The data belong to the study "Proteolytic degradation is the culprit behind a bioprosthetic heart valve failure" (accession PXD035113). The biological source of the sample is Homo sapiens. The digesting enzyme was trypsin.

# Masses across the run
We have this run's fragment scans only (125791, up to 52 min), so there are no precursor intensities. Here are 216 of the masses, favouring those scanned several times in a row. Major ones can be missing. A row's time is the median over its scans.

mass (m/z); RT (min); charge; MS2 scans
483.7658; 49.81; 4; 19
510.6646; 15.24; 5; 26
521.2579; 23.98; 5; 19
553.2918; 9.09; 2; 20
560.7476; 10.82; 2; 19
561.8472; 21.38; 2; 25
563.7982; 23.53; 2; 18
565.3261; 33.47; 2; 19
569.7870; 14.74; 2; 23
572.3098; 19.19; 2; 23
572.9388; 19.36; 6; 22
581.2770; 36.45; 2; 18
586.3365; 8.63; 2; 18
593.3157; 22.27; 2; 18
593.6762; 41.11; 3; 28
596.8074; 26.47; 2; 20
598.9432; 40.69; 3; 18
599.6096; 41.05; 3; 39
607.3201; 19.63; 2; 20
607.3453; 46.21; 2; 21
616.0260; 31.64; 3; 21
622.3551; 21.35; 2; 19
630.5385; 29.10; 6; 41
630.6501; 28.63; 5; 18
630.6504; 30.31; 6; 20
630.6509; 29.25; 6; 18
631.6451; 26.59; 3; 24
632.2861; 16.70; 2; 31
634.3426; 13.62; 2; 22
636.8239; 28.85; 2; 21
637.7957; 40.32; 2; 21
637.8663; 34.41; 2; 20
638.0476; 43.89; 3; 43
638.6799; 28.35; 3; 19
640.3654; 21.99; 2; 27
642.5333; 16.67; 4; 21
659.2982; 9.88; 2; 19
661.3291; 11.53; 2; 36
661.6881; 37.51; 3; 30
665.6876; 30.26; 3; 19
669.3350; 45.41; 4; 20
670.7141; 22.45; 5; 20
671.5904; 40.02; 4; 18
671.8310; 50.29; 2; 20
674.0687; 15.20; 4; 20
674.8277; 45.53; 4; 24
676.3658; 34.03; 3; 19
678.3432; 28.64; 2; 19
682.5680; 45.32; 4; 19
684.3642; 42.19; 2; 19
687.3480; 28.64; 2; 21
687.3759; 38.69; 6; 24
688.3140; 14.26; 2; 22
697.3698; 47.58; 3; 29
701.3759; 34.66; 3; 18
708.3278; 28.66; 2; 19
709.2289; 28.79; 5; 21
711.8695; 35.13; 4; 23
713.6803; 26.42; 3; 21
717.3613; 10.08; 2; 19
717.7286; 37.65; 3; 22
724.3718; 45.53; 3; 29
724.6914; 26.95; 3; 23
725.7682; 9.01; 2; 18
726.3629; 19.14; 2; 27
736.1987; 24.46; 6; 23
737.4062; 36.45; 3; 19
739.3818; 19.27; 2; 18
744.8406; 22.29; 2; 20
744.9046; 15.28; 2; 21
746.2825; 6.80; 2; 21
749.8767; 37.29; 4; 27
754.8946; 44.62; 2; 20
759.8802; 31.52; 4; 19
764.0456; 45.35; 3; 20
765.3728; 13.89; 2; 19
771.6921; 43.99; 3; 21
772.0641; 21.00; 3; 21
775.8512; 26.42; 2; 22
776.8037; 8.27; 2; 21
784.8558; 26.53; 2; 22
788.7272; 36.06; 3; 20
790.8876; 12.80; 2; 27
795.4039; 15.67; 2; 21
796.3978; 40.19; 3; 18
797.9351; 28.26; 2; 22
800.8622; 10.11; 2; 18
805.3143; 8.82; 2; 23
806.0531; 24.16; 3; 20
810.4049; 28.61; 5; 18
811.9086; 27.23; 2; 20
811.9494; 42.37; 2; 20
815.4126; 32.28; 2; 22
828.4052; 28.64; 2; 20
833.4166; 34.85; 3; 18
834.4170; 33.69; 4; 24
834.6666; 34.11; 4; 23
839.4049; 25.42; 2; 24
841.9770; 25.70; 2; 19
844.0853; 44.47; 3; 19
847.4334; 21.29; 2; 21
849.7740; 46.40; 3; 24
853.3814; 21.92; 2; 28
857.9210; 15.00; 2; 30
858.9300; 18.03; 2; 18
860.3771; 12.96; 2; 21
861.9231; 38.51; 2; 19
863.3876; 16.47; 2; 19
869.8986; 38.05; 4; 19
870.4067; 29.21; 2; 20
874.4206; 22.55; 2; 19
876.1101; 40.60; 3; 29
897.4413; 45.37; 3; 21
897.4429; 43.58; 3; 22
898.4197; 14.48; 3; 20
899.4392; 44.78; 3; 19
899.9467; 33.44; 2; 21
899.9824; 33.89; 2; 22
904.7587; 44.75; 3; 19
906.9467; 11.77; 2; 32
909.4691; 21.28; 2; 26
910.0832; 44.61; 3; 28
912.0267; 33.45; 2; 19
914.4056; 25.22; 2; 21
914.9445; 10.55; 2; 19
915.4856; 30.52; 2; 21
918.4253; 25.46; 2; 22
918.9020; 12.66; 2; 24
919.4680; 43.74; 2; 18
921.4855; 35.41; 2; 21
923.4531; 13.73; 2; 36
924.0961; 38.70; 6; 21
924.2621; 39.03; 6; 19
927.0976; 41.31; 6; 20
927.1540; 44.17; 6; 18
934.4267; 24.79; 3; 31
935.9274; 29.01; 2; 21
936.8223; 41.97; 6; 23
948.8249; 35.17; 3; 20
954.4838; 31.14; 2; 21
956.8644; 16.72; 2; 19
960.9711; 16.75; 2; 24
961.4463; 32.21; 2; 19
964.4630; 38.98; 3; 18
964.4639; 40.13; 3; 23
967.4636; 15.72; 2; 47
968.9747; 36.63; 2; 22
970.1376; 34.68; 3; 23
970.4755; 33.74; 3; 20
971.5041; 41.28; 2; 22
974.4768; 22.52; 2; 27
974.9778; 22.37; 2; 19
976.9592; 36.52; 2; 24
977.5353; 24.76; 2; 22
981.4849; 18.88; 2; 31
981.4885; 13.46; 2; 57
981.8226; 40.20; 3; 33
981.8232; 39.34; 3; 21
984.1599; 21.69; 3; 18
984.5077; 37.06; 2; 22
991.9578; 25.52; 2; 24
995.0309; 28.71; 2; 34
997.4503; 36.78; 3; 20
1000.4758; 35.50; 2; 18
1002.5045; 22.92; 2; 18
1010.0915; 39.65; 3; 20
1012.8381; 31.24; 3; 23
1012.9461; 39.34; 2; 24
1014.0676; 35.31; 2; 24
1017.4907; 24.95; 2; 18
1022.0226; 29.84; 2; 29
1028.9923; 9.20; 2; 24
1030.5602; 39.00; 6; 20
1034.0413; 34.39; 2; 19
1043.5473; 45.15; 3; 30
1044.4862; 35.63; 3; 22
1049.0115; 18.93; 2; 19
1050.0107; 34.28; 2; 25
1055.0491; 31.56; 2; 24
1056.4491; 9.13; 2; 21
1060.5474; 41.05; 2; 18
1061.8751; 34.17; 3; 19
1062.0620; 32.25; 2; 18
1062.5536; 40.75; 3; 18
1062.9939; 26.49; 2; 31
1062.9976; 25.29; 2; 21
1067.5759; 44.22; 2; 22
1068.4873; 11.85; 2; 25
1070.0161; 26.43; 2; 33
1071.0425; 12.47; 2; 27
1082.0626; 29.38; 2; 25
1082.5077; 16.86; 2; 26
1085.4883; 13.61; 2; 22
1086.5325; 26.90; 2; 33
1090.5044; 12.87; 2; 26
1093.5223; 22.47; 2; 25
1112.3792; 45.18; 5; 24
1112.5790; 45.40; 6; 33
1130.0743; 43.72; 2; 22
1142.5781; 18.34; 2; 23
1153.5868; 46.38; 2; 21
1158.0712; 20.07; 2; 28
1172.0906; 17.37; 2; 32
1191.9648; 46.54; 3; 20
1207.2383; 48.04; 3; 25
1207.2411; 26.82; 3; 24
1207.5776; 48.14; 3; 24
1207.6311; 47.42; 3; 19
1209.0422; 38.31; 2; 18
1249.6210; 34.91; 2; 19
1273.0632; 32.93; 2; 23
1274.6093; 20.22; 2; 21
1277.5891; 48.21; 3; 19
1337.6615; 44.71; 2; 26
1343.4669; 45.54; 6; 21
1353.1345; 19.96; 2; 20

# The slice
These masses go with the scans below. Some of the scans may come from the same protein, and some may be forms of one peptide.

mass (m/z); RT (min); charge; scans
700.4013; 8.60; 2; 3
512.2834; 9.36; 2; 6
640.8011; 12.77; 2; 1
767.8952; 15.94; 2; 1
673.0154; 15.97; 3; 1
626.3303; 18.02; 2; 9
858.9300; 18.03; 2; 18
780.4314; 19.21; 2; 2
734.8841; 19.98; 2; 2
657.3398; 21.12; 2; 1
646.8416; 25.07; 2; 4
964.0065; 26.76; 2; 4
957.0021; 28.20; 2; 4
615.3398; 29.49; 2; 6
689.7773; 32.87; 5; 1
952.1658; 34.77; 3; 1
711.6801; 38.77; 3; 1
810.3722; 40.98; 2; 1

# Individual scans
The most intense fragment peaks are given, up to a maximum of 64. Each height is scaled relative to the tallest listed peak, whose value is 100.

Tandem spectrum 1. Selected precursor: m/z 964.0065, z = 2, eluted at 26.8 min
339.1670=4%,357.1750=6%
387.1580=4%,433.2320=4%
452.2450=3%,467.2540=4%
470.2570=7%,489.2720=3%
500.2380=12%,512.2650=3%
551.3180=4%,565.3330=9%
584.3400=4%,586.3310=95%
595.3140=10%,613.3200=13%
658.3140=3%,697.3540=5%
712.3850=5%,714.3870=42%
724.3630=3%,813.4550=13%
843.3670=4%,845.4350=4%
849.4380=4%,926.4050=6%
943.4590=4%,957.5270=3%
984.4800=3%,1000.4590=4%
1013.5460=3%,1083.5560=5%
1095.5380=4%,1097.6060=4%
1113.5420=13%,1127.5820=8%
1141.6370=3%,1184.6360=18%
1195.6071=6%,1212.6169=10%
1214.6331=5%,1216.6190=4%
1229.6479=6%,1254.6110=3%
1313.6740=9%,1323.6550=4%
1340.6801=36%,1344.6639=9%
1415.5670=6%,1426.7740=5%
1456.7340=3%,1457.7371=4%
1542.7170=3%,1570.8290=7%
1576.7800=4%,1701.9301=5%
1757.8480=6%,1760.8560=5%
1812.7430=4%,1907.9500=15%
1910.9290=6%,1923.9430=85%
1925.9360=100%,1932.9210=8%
Ions assigned: -
Potential peptides: unknown

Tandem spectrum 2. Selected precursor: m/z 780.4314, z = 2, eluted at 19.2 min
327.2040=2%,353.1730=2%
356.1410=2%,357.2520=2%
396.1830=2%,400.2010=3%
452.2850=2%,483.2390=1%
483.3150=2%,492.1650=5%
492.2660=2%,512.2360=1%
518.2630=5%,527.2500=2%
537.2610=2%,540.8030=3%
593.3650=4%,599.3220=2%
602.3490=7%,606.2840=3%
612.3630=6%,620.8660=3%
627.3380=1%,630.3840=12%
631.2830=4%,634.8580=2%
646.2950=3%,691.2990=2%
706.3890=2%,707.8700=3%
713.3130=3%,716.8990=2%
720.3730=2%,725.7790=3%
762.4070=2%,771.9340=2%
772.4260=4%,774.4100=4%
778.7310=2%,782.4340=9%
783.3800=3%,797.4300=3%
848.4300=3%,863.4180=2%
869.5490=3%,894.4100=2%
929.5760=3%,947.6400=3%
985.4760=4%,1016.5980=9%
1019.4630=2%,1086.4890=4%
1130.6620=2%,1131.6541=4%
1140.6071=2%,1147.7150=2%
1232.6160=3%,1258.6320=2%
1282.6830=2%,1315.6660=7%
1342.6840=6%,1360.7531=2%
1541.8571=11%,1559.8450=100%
Ions assigned: 929.5760 y8+, 1016.5980 y9+ +S, 1130.6620 y10+ +N, 631.2830 b5+, 620.8660 y11-H2O++, 1559.8450 p+
Potential peptides:
#1 WDKNSLTLEAVKR: 90%

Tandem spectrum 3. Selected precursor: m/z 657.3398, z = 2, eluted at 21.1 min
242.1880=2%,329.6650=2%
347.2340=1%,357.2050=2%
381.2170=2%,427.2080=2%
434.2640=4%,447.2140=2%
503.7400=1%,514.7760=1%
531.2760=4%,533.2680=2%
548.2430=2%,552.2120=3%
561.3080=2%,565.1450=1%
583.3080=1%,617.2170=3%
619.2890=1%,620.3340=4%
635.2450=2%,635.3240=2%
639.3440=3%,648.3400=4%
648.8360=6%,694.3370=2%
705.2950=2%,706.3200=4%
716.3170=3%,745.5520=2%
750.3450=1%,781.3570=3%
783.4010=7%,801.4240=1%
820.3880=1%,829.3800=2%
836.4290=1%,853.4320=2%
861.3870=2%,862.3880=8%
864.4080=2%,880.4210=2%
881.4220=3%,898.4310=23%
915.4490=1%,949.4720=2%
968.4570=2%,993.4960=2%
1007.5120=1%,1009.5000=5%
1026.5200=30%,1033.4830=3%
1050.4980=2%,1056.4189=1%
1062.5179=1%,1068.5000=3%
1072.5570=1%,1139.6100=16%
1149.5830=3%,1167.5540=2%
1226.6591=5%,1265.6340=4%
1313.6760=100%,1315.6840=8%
Ions assigned: 347.2340 y3+ +TVK, 434.2640 y4+ +S, 620.3340 y5+ +W, 783.4010 y6+ +Y, 898.4310 y7+ +D, 1026.5200 y8+ +K, 1139.6100 y9+ +L, 1226.6591 y10+ +S, 531.2760 b5+, 694.3370 b6+ +Y, 880.4210 b7+ +W, 1068.5000 b9+ +ST, 1167.5540 b10+ +V, 1009.5000 y8-NH3+, 561.3080 y9-H2O++, 1050.4980 b9-H2O+, 648.3400 p-H2O++, 648.8360 p-NH3++, 1313.6760 p+, 552.2120 int. DYWS
Potential peptides:
#1 SSLKDYWSTVK: 99%

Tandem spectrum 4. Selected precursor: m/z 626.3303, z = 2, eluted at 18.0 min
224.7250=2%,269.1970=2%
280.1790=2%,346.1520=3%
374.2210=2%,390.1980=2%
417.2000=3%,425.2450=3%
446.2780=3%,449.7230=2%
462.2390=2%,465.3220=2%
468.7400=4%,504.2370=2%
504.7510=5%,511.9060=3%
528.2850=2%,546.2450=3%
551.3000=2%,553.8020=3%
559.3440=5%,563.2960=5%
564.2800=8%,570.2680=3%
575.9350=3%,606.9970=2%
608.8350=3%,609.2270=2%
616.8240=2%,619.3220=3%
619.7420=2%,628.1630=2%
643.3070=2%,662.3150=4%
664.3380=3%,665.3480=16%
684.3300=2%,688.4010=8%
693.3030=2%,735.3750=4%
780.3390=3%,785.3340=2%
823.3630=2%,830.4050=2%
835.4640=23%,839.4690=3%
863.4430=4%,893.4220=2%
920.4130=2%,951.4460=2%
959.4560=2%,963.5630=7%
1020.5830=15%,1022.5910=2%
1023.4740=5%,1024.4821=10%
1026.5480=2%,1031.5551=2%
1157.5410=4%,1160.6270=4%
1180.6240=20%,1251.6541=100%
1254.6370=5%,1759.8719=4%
Ions assigned: 446.2780 y4+, 280.1790 y5++ +I, 688.4010 y6+ +E, 835.4640 y7+ +F, 963.5630 y8+ +K, 1020.5830 y9+ +G, 1180.6240 y10+ +C(+57.02), 693.3030 b6+, 893.4220 b8+ +IS, 546.2450 b5-H2O+, 1251.6541 p+, 346.1520 int. C(+57.02)GK
Potential peptides:
#1 AC(+57.02)GKFEISAIR: 99%
Apparently also in the isolation window: LIC(+57.02)QATGFSPR (2+), giving 563.2960 y5+, 664.3380 y6+, 735.3750 y7+, 863.4430 y8+, 1023.4740 y9+

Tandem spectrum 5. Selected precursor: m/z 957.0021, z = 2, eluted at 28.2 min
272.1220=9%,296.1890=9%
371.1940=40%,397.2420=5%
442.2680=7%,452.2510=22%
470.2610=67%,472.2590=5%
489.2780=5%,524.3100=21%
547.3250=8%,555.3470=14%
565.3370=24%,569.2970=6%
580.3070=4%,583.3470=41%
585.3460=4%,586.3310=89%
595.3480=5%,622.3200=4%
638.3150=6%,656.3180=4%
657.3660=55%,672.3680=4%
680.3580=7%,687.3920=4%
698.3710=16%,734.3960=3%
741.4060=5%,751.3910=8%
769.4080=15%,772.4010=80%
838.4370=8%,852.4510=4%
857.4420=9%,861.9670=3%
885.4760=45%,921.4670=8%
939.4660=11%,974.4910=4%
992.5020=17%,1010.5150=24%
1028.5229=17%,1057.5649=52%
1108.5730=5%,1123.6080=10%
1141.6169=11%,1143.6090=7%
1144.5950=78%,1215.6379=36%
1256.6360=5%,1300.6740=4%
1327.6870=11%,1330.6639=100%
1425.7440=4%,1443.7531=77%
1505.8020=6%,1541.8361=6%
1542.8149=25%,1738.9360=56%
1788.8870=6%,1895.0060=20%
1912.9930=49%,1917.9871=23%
Ions assigned: 489.2780 y4+, 586.3310 y5+ +P, 657.3660 y6+ +A, 772.4010 y7+ +D, 885.4760 y8+ +I, 1057.5649 y10+ +TA, 1144.5950 y11+ +S, 1215.6379 y12+ +A, 1330.6639 y13+ +D, 1443.7531 y14+ +I, 1542.8149 y15+ +V, 1738.9360 y17+ +PV, 272.1220 b3+ +SSP, 371.1940 b4+ +V, 470.2610 b5+ +V, 583.3470 b6+ +I, 698.3710 b7+ +D, 769.4080 b8+ +A, 1028.5229 b11+ +STA, 1141.6169 b12+ +I, 1256.6360 b13+ +D, 1327.6870 b14+ +A, 472.2590 y4-NH3+, 569.2970 y5-NH3+, 1425.7440 y14-H2O+, 452.2510 b5-H2O+, 565.3370 b6-H2O+, 680.3580 b7-H2O+, 751.3910 b8-H2O+, 838.4370 b9-H2O+, 939.4660 b10-H2O+, 1010.5150 b11-H2O+, 1123.6080 b12-H2O+, 442.2680 a5+, 555.3470 a6+, 1912.9930 p+, 524.3100 int. PVVID, 595.3480 int. PVVIDA
Potential peptides:
#1 SSPVVIDASTAIDAPSNLR: 99%

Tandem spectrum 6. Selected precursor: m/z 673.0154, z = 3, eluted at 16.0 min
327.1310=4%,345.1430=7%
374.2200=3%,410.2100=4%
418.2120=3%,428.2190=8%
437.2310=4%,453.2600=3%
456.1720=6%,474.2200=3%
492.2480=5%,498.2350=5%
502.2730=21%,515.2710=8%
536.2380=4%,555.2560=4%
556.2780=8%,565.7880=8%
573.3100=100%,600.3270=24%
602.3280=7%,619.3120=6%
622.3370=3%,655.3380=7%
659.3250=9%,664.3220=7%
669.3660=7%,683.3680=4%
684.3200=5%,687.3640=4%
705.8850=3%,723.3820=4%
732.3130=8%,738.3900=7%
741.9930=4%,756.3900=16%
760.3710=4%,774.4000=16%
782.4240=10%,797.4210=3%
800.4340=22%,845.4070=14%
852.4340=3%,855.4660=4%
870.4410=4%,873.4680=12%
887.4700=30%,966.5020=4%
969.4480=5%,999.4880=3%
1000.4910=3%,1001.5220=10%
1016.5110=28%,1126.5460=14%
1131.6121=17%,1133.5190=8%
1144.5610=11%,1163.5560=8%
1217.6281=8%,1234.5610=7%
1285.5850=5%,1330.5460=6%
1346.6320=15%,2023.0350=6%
Ions assigned: 374.2200 y3+ +QAR, 502.2730 y4+ +Q, 573.3100 y5+ +A, 800.4340 y7+ +QV, 887.4700 y8+ +S, 1016.5110 y9+ +E, 1144.5610 y10+ +Q, 600.3270 b6+, 687.3640 b7+ +S, 774.4000 b8+ +S, 873.4680 b9+ +V, 437.2310 b9++, 1001.5220 b10+ +Q, 565.7880 b11++ +E, 556.2780 y5-NH3+, 870.4410 y8-NH3+, 999.4880 y9-NH3+, 1126.5460 y10-H2O+, 669.3660 b7-H2O+, 756.3900 b8-H2O+, 855.4660 b9-H2O+, 664.3220 b13-H2O++, 327.1310 int. QES-H2O, 345.1430 int. QES, 1000.4910 y9-NH3+ M+1
Potential peptides:
#1 TAKDALSSVQESQVAQQAR: 99%

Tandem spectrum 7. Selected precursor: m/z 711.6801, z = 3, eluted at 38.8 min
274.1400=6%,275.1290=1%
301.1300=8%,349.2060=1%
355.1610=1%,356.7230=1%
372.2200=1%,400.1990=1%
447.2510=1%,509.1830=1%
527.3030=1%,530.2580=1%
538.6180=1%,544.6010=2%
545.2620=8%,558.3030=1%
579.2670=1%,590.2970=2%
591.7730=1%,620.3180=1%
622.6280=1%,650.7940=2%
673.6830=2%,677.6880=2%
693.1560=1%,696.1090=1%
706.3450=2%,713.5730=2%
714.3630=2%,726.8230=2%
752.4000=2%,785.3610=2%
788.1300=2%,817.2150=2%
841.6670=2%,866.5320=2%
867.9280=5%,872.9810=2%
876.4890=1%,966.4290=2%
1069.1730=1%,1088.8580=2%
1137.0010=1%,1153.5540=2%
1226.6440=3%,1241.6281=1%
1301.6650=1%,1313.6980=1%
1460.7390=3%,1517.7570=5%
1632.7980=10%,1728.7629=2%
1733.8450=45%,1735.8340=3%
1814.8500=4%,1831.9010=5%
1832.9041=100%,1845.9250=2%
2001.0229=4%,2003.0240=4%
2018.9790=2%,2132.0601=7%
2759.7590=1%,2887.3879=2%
Ions assigned: 1226.6440 y10+, 1313.6980 y11+ +S, 1460.7390 y12+ +F, 1517.7570 y13+ +G, 1632.7980 y14+ +D, 1733.8450 y15+ +T, 1832.9041 y16+ +V, 2018.9790 y17+ +W, 301.1300 b2+ +(+57.02)-GW, 400.1990 b3+ +V
Potential peptides:
#1 (+57.02)-GWVTDGFSSLKDYWSTVK: 35%

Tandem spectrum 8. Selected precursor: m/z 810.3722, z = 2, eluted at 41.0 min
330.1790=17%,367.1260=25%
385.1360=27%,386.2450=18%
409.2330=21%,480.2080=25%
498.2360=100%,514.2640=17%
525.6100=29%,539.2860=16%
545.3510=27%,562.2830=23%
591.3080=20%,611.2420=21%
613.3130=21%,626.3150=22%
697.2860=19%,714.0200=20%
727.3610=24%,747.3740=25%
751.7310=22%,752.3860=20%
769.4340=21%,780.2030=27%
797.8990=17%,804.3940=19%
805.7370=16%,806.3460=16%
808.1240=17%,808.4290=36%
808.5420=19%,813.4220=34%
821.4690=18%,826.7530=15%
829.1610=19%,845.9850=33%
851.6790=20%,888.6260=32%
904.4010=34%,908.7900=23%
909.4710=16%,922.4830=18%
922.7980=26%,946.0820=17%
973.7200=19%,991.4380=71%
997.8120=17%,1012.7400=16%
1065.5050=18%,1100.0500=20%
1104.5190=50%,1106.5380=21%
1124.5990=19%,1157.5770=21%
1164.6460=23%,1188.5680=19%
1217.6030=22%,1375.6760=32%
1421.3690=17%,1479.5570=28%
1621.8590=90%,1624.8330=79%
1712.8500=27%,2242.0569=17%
Ions assigned: 498.2360 y4+, 904.4010 y7+ +FMQ, 991.4380 y8+ +S, 1104.5190 y9+ +L, 1217.6030 y10+ +L, 1375.6760 y12+ +AS, 385.1360 b4-H2O+
Potential peptides:
#1 EDASLLSFMQGYMK: 90%

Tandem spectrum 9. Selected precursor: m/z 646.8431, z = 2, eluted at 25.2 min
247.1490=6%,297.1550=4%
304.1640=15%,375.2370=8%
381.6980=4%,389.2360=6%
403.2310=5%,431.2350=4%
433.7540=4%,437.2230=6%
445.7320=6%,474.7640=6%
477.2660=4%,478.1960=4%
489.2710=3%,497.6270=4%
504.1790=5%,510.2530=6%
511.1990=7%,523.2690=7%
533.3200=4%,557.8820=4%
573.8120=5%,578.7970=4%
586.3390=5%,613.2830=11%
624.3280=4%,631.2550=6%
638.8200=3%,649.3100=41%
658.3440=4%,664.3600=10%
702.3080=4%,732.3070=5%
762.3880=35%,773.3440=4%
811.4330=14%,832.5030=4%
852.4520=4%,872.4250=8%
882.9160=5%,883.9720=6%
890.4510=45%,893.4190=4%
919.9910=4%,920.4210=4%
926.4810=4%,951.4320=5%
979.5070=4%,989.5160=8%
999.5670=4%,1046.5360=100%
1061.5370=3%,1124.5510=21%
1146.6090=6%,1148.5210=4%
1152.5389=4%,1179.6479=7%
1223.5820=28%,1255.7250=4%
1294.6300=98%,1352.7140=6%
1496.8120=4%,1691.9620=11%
Ions assigned: 375.2370 y3+ +SLR, 489.2710 y4+ +N, 649.3100 y5+ +C(+57.02), 762.3880 y6+ +L, 381.6980 y6++, 890.4510 y7+ +Q, 445.7320 y7++, 989.5160 y8+ +V, 1046.5360 y9+ +G, 247.1490 b2+ +FV, 304.1640 b3+ +G, 403.2310 b4+ +V, 872.4250 y7-H2O+, 437.2230 y7-NH3++
Potential peptides:
#1 FVGVQLC(+57.02)NSLR: 99%

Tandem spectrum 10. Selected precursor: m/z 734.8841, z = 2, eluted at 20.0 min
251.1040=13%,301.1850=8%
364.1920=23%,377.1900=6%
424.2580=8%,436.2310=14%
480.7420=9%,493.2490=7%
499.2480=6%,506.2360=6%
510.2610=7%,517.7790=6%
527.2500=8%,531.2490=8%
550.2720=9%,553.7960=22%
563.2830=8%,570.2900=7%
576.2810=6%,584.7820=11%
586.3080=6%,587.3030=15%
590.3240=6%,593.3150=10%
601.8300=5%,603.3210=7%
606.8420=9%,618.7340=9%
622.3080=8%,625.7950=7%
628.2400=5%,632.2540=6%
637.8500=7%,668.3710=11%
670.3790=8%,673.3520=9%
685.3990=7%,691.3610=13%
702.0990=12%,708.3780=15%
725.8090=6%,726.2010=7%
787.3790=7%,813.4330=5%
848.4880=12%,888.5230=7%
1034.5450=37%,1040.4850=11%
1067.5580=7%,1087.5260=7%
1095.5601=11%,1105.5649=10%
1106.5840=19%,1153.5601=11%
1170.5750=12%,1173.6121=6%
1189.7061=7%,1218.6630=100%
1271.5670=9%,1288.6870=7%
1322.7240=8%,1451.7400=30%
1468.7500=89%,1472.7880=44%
Ions assigned: 301.1850 y3+ +PGK, 685.3990 y6+ +QQK, 1034.5450 y8+ +WY, 517.7790 y8++, 1105.5649 y9+ +A, 1218.6630 y10+ +L, 691.3610 y11++ +Y, 251.1040 b2+ +SY, 364.1920 b3+ +L, 1040.4850 b8+, 584.7820 b9++ +K, 668.3710 y6-NH3+, 576.2810 b9-NH3++, 1468.7500 p+
Potential peptides:
#1 SYLAWYQQKPGK: 99%

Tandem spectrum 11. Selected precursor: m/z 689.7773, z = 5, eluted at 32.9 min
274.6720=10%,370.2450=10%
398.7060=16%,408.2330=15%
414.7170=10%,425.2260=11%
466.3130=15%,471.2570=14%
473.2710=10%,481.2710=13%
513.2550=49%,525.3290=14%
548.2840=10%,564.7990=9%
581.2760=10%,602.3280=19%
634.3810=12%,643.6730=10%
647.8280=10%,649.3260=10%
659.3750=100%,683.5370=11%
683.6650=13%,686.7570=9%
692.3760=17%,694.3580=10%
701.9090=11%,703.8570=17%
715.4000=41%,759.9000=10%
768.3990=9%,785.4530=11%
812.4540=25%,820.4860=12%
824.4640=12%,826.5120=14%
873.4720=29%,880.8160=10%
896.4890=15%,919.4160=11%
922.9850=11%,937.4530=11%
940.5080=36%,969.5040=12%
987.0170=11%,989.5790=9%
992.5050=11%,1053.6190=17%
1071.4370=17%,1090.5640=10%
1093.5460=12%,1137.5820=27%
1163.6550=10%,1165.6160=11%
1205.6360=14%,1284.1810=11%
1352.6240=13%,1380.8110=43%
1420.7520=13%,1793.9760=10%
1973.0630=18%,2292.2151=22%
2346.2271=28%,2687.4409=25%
Ions assigned: 659.3750 y6+, 873.4720 y8+ +DV, 922.9850 y17++, 473.2710 b4+, 715.4000 b6+ +EL, 812.4540 b7+ +P, 940.5080 b8+ +Q, 2346.2271 b21+, 2687.4409 b24+ +ILD, 896.4890 b24+++
Potential peptides:
#1 KKTDELPQLVTLPHPN(+0.98)LHGPEILDVPSTVQK: 55%

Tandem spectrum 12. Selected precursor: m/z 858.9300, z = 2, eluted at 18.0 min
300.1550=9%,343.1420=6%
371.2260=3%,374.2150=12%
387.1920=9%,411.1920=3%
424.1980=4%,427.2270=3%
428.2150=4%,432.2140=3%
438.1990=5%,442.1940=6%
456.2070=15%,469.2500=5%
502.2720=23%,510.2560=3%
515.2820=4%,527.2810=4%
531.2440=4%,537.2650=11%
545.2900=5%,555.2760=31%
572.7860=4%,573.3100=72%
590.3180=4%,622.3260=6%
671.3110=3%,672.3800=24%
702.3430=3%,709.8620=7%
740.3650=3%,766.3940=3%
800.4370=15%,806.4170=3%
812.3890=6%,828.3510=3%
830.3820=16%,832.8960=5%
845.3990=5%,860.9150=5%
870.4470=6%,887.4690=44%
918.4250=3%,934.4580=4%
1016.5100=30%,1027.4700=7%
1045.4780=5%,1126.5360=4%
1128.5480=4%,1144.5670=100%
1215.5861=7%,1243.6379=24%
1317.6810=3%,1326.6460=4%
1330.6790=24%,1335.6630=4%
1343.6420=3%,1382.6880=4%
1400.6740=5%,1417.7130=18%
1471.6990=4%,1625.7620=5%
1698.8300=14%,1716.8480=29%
Against scan 6, the neutral mass is about 300.18 Da lighter. The peaks in common include that scan's y3+, y4+, y5+, y7+, y8+ and y9+. Shifted by that mass: that scan's b6+ to 300.1550 (b3+ here), b7+ to 387.1920 (b4+ here).
Ions assigned: 374.2150 y3+ +QAR, 502.2720 y4+ +Q, 573.3100 y5+ +A, 672.3800 y6+ +V, 800.4370 y7+ +Q, 887.4690 y8+ +S, 1016.5100 y9+ +E, 572.7860 y10++ +Q, 1243.6379 y11+ +V, 622.3260 y11++, 1330.6790 y12+ +S, 1417.7130 y13+ +S, 300.1550 b3+ +DAL, 387.1920 b4+ +S, 830.3820 b8+, 1045.4780 b10+ +SQ, 1215.5861 b12+ +VA, 1343.6420 b13+ +Q, 1471.6990 b14+ +Q, 870.4470 y8-NH3+, 1400.6740 y13-NH3+, 456.2070 b5-H2O+, 555.2760 b6-H2O+, 1027.4700 b10-H2O+, 1126.5360 b11-H2O+, 1716.8480 p+, 427.2270 int. QVAQ
Potential peptides:
#1 DALSSVQESQVAQQAR: 99%

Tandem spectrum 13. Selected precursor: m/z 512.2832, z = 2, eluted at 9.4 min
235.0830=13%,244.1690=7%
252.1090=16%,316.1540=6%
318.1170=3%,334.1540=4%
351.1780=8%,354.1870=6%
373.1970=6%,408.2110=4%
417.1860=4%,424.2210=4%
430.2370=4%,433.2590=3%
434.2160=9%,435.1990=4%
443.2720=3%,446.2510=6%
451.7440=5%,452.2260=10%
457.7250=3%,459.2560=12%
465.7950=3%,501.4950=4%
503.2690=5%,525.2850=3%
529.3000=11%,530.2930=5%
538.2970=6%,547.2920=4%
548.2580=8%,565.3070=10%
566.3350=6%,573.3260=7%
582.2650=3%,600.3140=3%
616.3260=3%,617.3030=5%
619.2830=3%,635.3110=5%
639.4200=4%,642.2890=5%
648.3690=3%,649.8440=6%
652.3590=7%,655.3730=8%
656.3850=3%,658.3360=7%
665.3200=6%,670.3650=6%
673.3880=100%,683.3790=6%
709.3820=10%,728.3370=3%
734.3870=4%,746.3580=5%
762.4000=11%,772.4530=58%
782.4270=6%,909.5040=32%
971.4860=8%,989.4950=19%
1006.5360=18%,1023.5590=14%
Ions assigned: 244.1690 y2+ +PK, 459.2560 y4+ +SQ, 673.3880 y6+ +TL, 772.4530 y7+ +V, 909.5040 y8+ +H, 252.1090 b2+ +NH, 351.1780 b3+ +V, 452.2260 b4+ +T, 565.3070 b5+ +L, 655.3730 y6-H2O+, 446.2510 y8-H2O++, 235.0830 b2-NH3+, 334.1540 b3-NH3+, 434.2160 b4-H2O+, 435.1990 b4-NH3+, 547.2920 b5-H2O+, 635.3110 b6-NH3+, 762.4000 b7-H2O+, 1023.5590 p+
Potential peptides:
#1 NHVTLSQPK: 99%

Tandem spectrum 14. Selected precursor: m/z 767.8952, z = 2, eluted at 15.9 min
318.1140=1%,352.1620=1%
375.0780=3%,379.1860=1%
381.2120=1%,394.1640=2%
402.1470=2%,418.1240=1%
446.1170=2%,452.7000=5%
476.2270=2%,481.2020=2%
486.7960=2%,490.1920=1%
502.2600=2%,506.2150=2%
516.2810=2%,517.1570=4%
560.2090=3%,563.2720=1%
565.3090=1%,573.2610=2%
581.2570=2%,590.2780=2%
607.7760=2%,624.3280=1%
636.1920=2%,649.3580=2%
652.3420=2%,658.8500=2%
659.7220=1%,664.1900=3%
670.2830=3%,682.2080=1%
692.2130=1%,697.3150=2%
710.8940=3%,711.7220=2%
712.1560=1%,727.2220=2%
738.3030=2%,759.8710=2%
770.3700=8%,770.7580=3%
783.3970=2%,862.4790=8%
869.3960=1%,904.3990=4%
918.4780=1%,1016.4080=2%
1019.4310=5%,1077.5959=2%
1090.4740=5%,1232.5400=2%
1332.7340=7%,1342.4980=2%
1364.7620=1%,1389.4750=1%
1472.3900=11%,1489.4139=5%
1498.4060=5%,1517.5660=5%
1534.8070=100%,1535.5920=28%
Ions assigned: 565.3090 y4+, 652.3420 y5+ +S, 862.4790 y7+ +PI, 1077.5959 y9+ +SK, 1332.7340 y12+ +PAS, 770.3700 b8+
Potential peptides:
#1 DSPASSKPISINYR: 70%

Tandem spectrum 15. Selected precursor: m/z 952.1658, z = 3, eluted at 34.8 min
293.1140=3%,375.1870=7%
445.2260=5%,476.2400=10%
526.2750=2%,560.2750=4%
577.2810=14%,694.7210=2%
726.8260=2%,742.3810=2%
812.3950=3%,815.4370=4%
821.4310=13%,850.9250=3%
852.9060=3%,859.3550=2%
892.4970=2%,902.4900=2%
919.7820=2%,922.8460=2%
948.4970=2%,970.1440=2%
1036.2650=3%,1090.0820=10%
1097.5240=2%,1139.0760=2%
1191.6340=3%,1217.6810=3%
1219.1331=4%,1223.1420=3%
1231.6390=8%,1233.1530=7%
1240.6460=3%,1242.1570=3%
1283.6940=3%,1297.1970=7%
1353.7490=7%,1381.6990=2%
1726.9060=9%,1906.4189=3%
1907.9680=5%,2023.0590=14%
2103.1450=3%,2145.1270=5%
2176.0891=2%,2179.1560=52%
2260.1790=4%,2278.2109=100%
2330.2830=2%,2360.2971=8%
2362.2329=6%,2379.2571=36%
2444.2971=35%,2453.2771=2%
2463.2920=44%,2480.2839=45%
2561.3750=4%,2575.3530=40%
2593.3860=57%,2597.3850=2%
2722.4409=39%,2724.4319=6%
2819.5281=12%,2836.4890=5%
Ions assigned: 375.1870 y3+ +LEN, 476.2400 y4+ +T, 577.2810 y5+ +T, 2463.2920 y23+, 293.1140 b2+ +YE, 812.3950 b7+, 742.3810 b13++, 1726.9060 b15+ +SR, 2023.0590 b18+ +PAQ, 2179.1560 b20+ +GV, 1090.0820 b20++, 2278.2109 b21+ +V, 2379.2571 b22+ +T, 2480.2839 b23+ +T, 1240.6460 b23++, 2593.3860 b24+ +L, 1297.1970 b24++, 2722.4409 b25+ +E, 1223.1420 y23-H2O++, 560.2750 b5-H2O+, 2260.1790 b21-H2O+, 2362.2329 b22-NH3+, 1231.6390 b23-H2O++, 2575.3530 b24-H2O+
Potential peptides:
#1 YEVSVYALKDTLTSRPAQGVVTTLEN: 90%

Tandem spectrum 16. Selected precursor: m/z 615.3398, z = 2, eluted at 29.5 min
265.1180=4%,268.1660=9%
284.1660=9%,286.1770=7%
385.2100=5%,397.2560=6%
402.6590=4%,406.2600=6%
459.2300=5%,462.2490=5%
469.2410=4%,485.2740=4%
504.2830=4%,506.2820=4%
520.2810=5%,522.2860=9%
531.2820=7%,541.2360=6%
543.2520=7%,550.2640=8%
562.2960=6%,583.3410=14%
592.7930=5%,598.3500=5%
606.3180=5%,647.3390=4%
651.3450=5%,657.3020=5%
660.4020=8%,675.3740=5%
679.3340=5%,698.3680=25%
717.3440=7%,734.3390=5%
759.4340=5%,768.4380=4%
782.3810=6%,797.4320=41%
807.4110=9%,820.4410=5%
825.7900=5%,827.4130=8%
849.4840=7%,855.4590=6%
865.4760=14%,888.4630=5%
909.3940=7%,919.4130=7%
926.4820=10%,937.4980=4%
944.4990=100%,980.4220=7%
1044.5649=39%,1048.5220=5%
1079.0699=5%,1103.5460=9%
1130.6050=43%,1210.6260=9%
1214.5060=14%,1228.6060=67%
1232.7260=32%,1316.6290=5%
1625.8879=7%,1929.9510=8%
Ions assigned: 397.2560 y3+ +IHK, 583.3410 y4+ +W, 698.3680 y5+ +D, 797.4320 y6+ +V, 944.4990 y7+ +F, 522.2860 y8++ +V, 1130.6050 y9+ +S, 286.1770 b3+ +VSV, 647.3390 b6+ +FVD, 926.4820 y7-H2O+, 268.1660 b3-H2O+
Potential peptides:
#1 VSVFVDWIHK: 99%

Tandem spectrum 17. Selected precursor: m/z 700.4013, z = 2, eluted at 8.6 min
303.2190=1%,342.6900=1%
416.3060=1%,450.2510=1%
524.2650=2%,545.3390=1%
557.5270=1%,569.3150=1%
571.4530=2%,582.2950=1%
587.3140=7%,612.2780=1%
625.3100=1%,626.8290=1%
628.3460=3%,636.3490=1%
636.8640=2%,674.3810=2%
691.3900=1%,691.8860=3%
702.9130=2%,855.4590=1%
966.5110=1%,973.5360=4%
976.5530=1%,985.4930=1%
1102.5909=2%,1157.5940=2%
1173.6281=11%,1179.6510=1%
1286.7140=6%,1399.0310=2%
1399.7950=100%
Ions assigned: 303.2190 y2+ +RK, 416.3060 y3+ +L, 545.3390 y4+ +E, 674.3810 y5+ +E, 973.5360 y8+ +GNK, 1102.5909 y9+ +E, 1173.6281 y10+ +A, 587.3140 y10++, 1286.7140 y11+ +I, 855.4590 b8+, 450.2510 y7-NH3++, 691.3900 p-H2O++, 691.8860 p-NH3++, 1399.7950 p+
Potential peptides:
#1 LIAEGNKEELRK: 99%

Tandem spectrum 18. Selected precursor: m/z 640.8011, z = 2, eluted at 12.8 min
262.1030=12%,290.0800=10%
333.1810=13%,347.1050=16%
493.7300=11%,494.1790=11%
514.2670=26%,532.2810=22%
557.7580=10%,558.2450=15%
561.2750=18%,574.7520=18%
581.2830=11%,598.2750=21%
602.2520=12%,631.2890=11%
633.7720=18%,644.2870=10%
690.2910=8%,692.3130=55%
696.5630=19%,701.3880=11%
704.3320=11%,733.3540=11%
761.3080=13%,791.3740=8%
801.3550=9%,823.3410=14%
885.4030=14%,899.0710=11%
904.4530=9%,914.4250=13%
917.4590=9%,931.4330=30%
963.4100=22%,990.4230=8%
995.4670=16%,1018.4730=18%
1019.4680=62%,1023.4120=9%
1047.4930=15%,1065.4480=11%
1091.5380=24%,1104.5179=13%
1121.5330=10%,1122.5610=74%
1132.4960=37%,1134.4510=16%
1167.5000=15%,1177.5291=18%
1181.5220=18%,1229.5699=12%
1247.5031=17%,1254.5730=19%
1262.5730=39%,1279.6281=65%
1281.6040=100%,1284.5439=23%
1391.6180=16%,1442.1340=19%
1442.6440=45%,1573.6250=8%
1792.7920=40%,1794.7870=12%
Ions assigned: 333.1810 y3+ +EGK, 532.2810 y5+ +QA, 692.3130 y6+ +C(+57.02), 514.2670 y5-H2O+
Potential peptides:
#1 AEFIQC(+57.02)QAEGK: 45%
#2 NFSDNQLQEGK with an M+1 precursor: 15%
The evidence is split between these peptides.

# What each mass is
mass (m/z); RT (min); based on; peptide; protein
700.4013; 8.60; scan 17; LIAEGNKEELRK; PGM2
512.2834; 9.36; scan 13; NHVTLSQPK; B2M
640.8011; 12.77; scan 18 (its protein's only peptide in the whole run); AEFIQC(+57.02)QAEGK (only a guess); TTN, if the peptide is right (rests on one peptide)
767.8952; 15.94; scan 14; DSPASSKPISINYR (uncertain); FN1, if the peptide is right
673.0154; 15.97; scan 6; TAKDALSSVQESQVAQQAR; APOC3
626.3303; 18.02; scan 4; AC(+57.02)GKFEISAIR; PGM2
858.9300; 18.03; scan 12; DALSSVQESQVAQQAR; APOC3
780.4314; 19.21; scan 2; WDKNSLTLEAVKR; PGM2
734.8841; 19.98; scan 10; SYLAWYQQKPGK; IGKV1-8 (or a close relative)
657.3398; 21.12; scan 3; SSLKDYWSTVK; APOC3
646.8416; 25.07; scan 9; FVGVQLC(+57.02)NSLR; ABI3BP
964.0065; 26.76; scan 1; not assigned; -
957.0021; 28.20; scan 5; SSPVVIDASTAIDAPSNLR; FN1
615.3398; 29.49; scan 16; VSVFVDWIHK; MST1 (or a close relative)
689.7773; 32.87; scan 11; KKTDELPQLVTLPHPN(+0.98)LHGPEILDVPSTVQK (uncertain); FN1, if the peptide is right
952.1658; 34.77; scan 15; YEVSVYALKDTLTSRPAQGVVTTLEN; FN1
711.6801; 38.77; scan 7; (+57.02)-GWVTDGFSSLKDYWSTVK (only a guess); APOC3, if the peptide is right
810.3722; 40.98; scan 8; EDASLLSFMQGYMK; APOC3

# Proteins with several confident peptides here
- Scans 2, 4 and 17: 3 peptides of Phosphopentomutase (PGM2, Q96G03). These scans cover residues 25-49 and 509-519 of its 612 residues.
- Scans 3, 6, 8 and 12: 4 peptides of Apolipoprotein C-III (APOC3, P02656). These scans cover residues 24-37, 42-60 and 68-78 of its 99 residues. Scan 7 may belong here too.
- Scans 5 and 15: 2 peptides of Fibronectin (FN1, P02751). These scans cover residues 1879-1904 and 1983-2001 of its 2477 residues. Scans 11 and 14 may belong here too.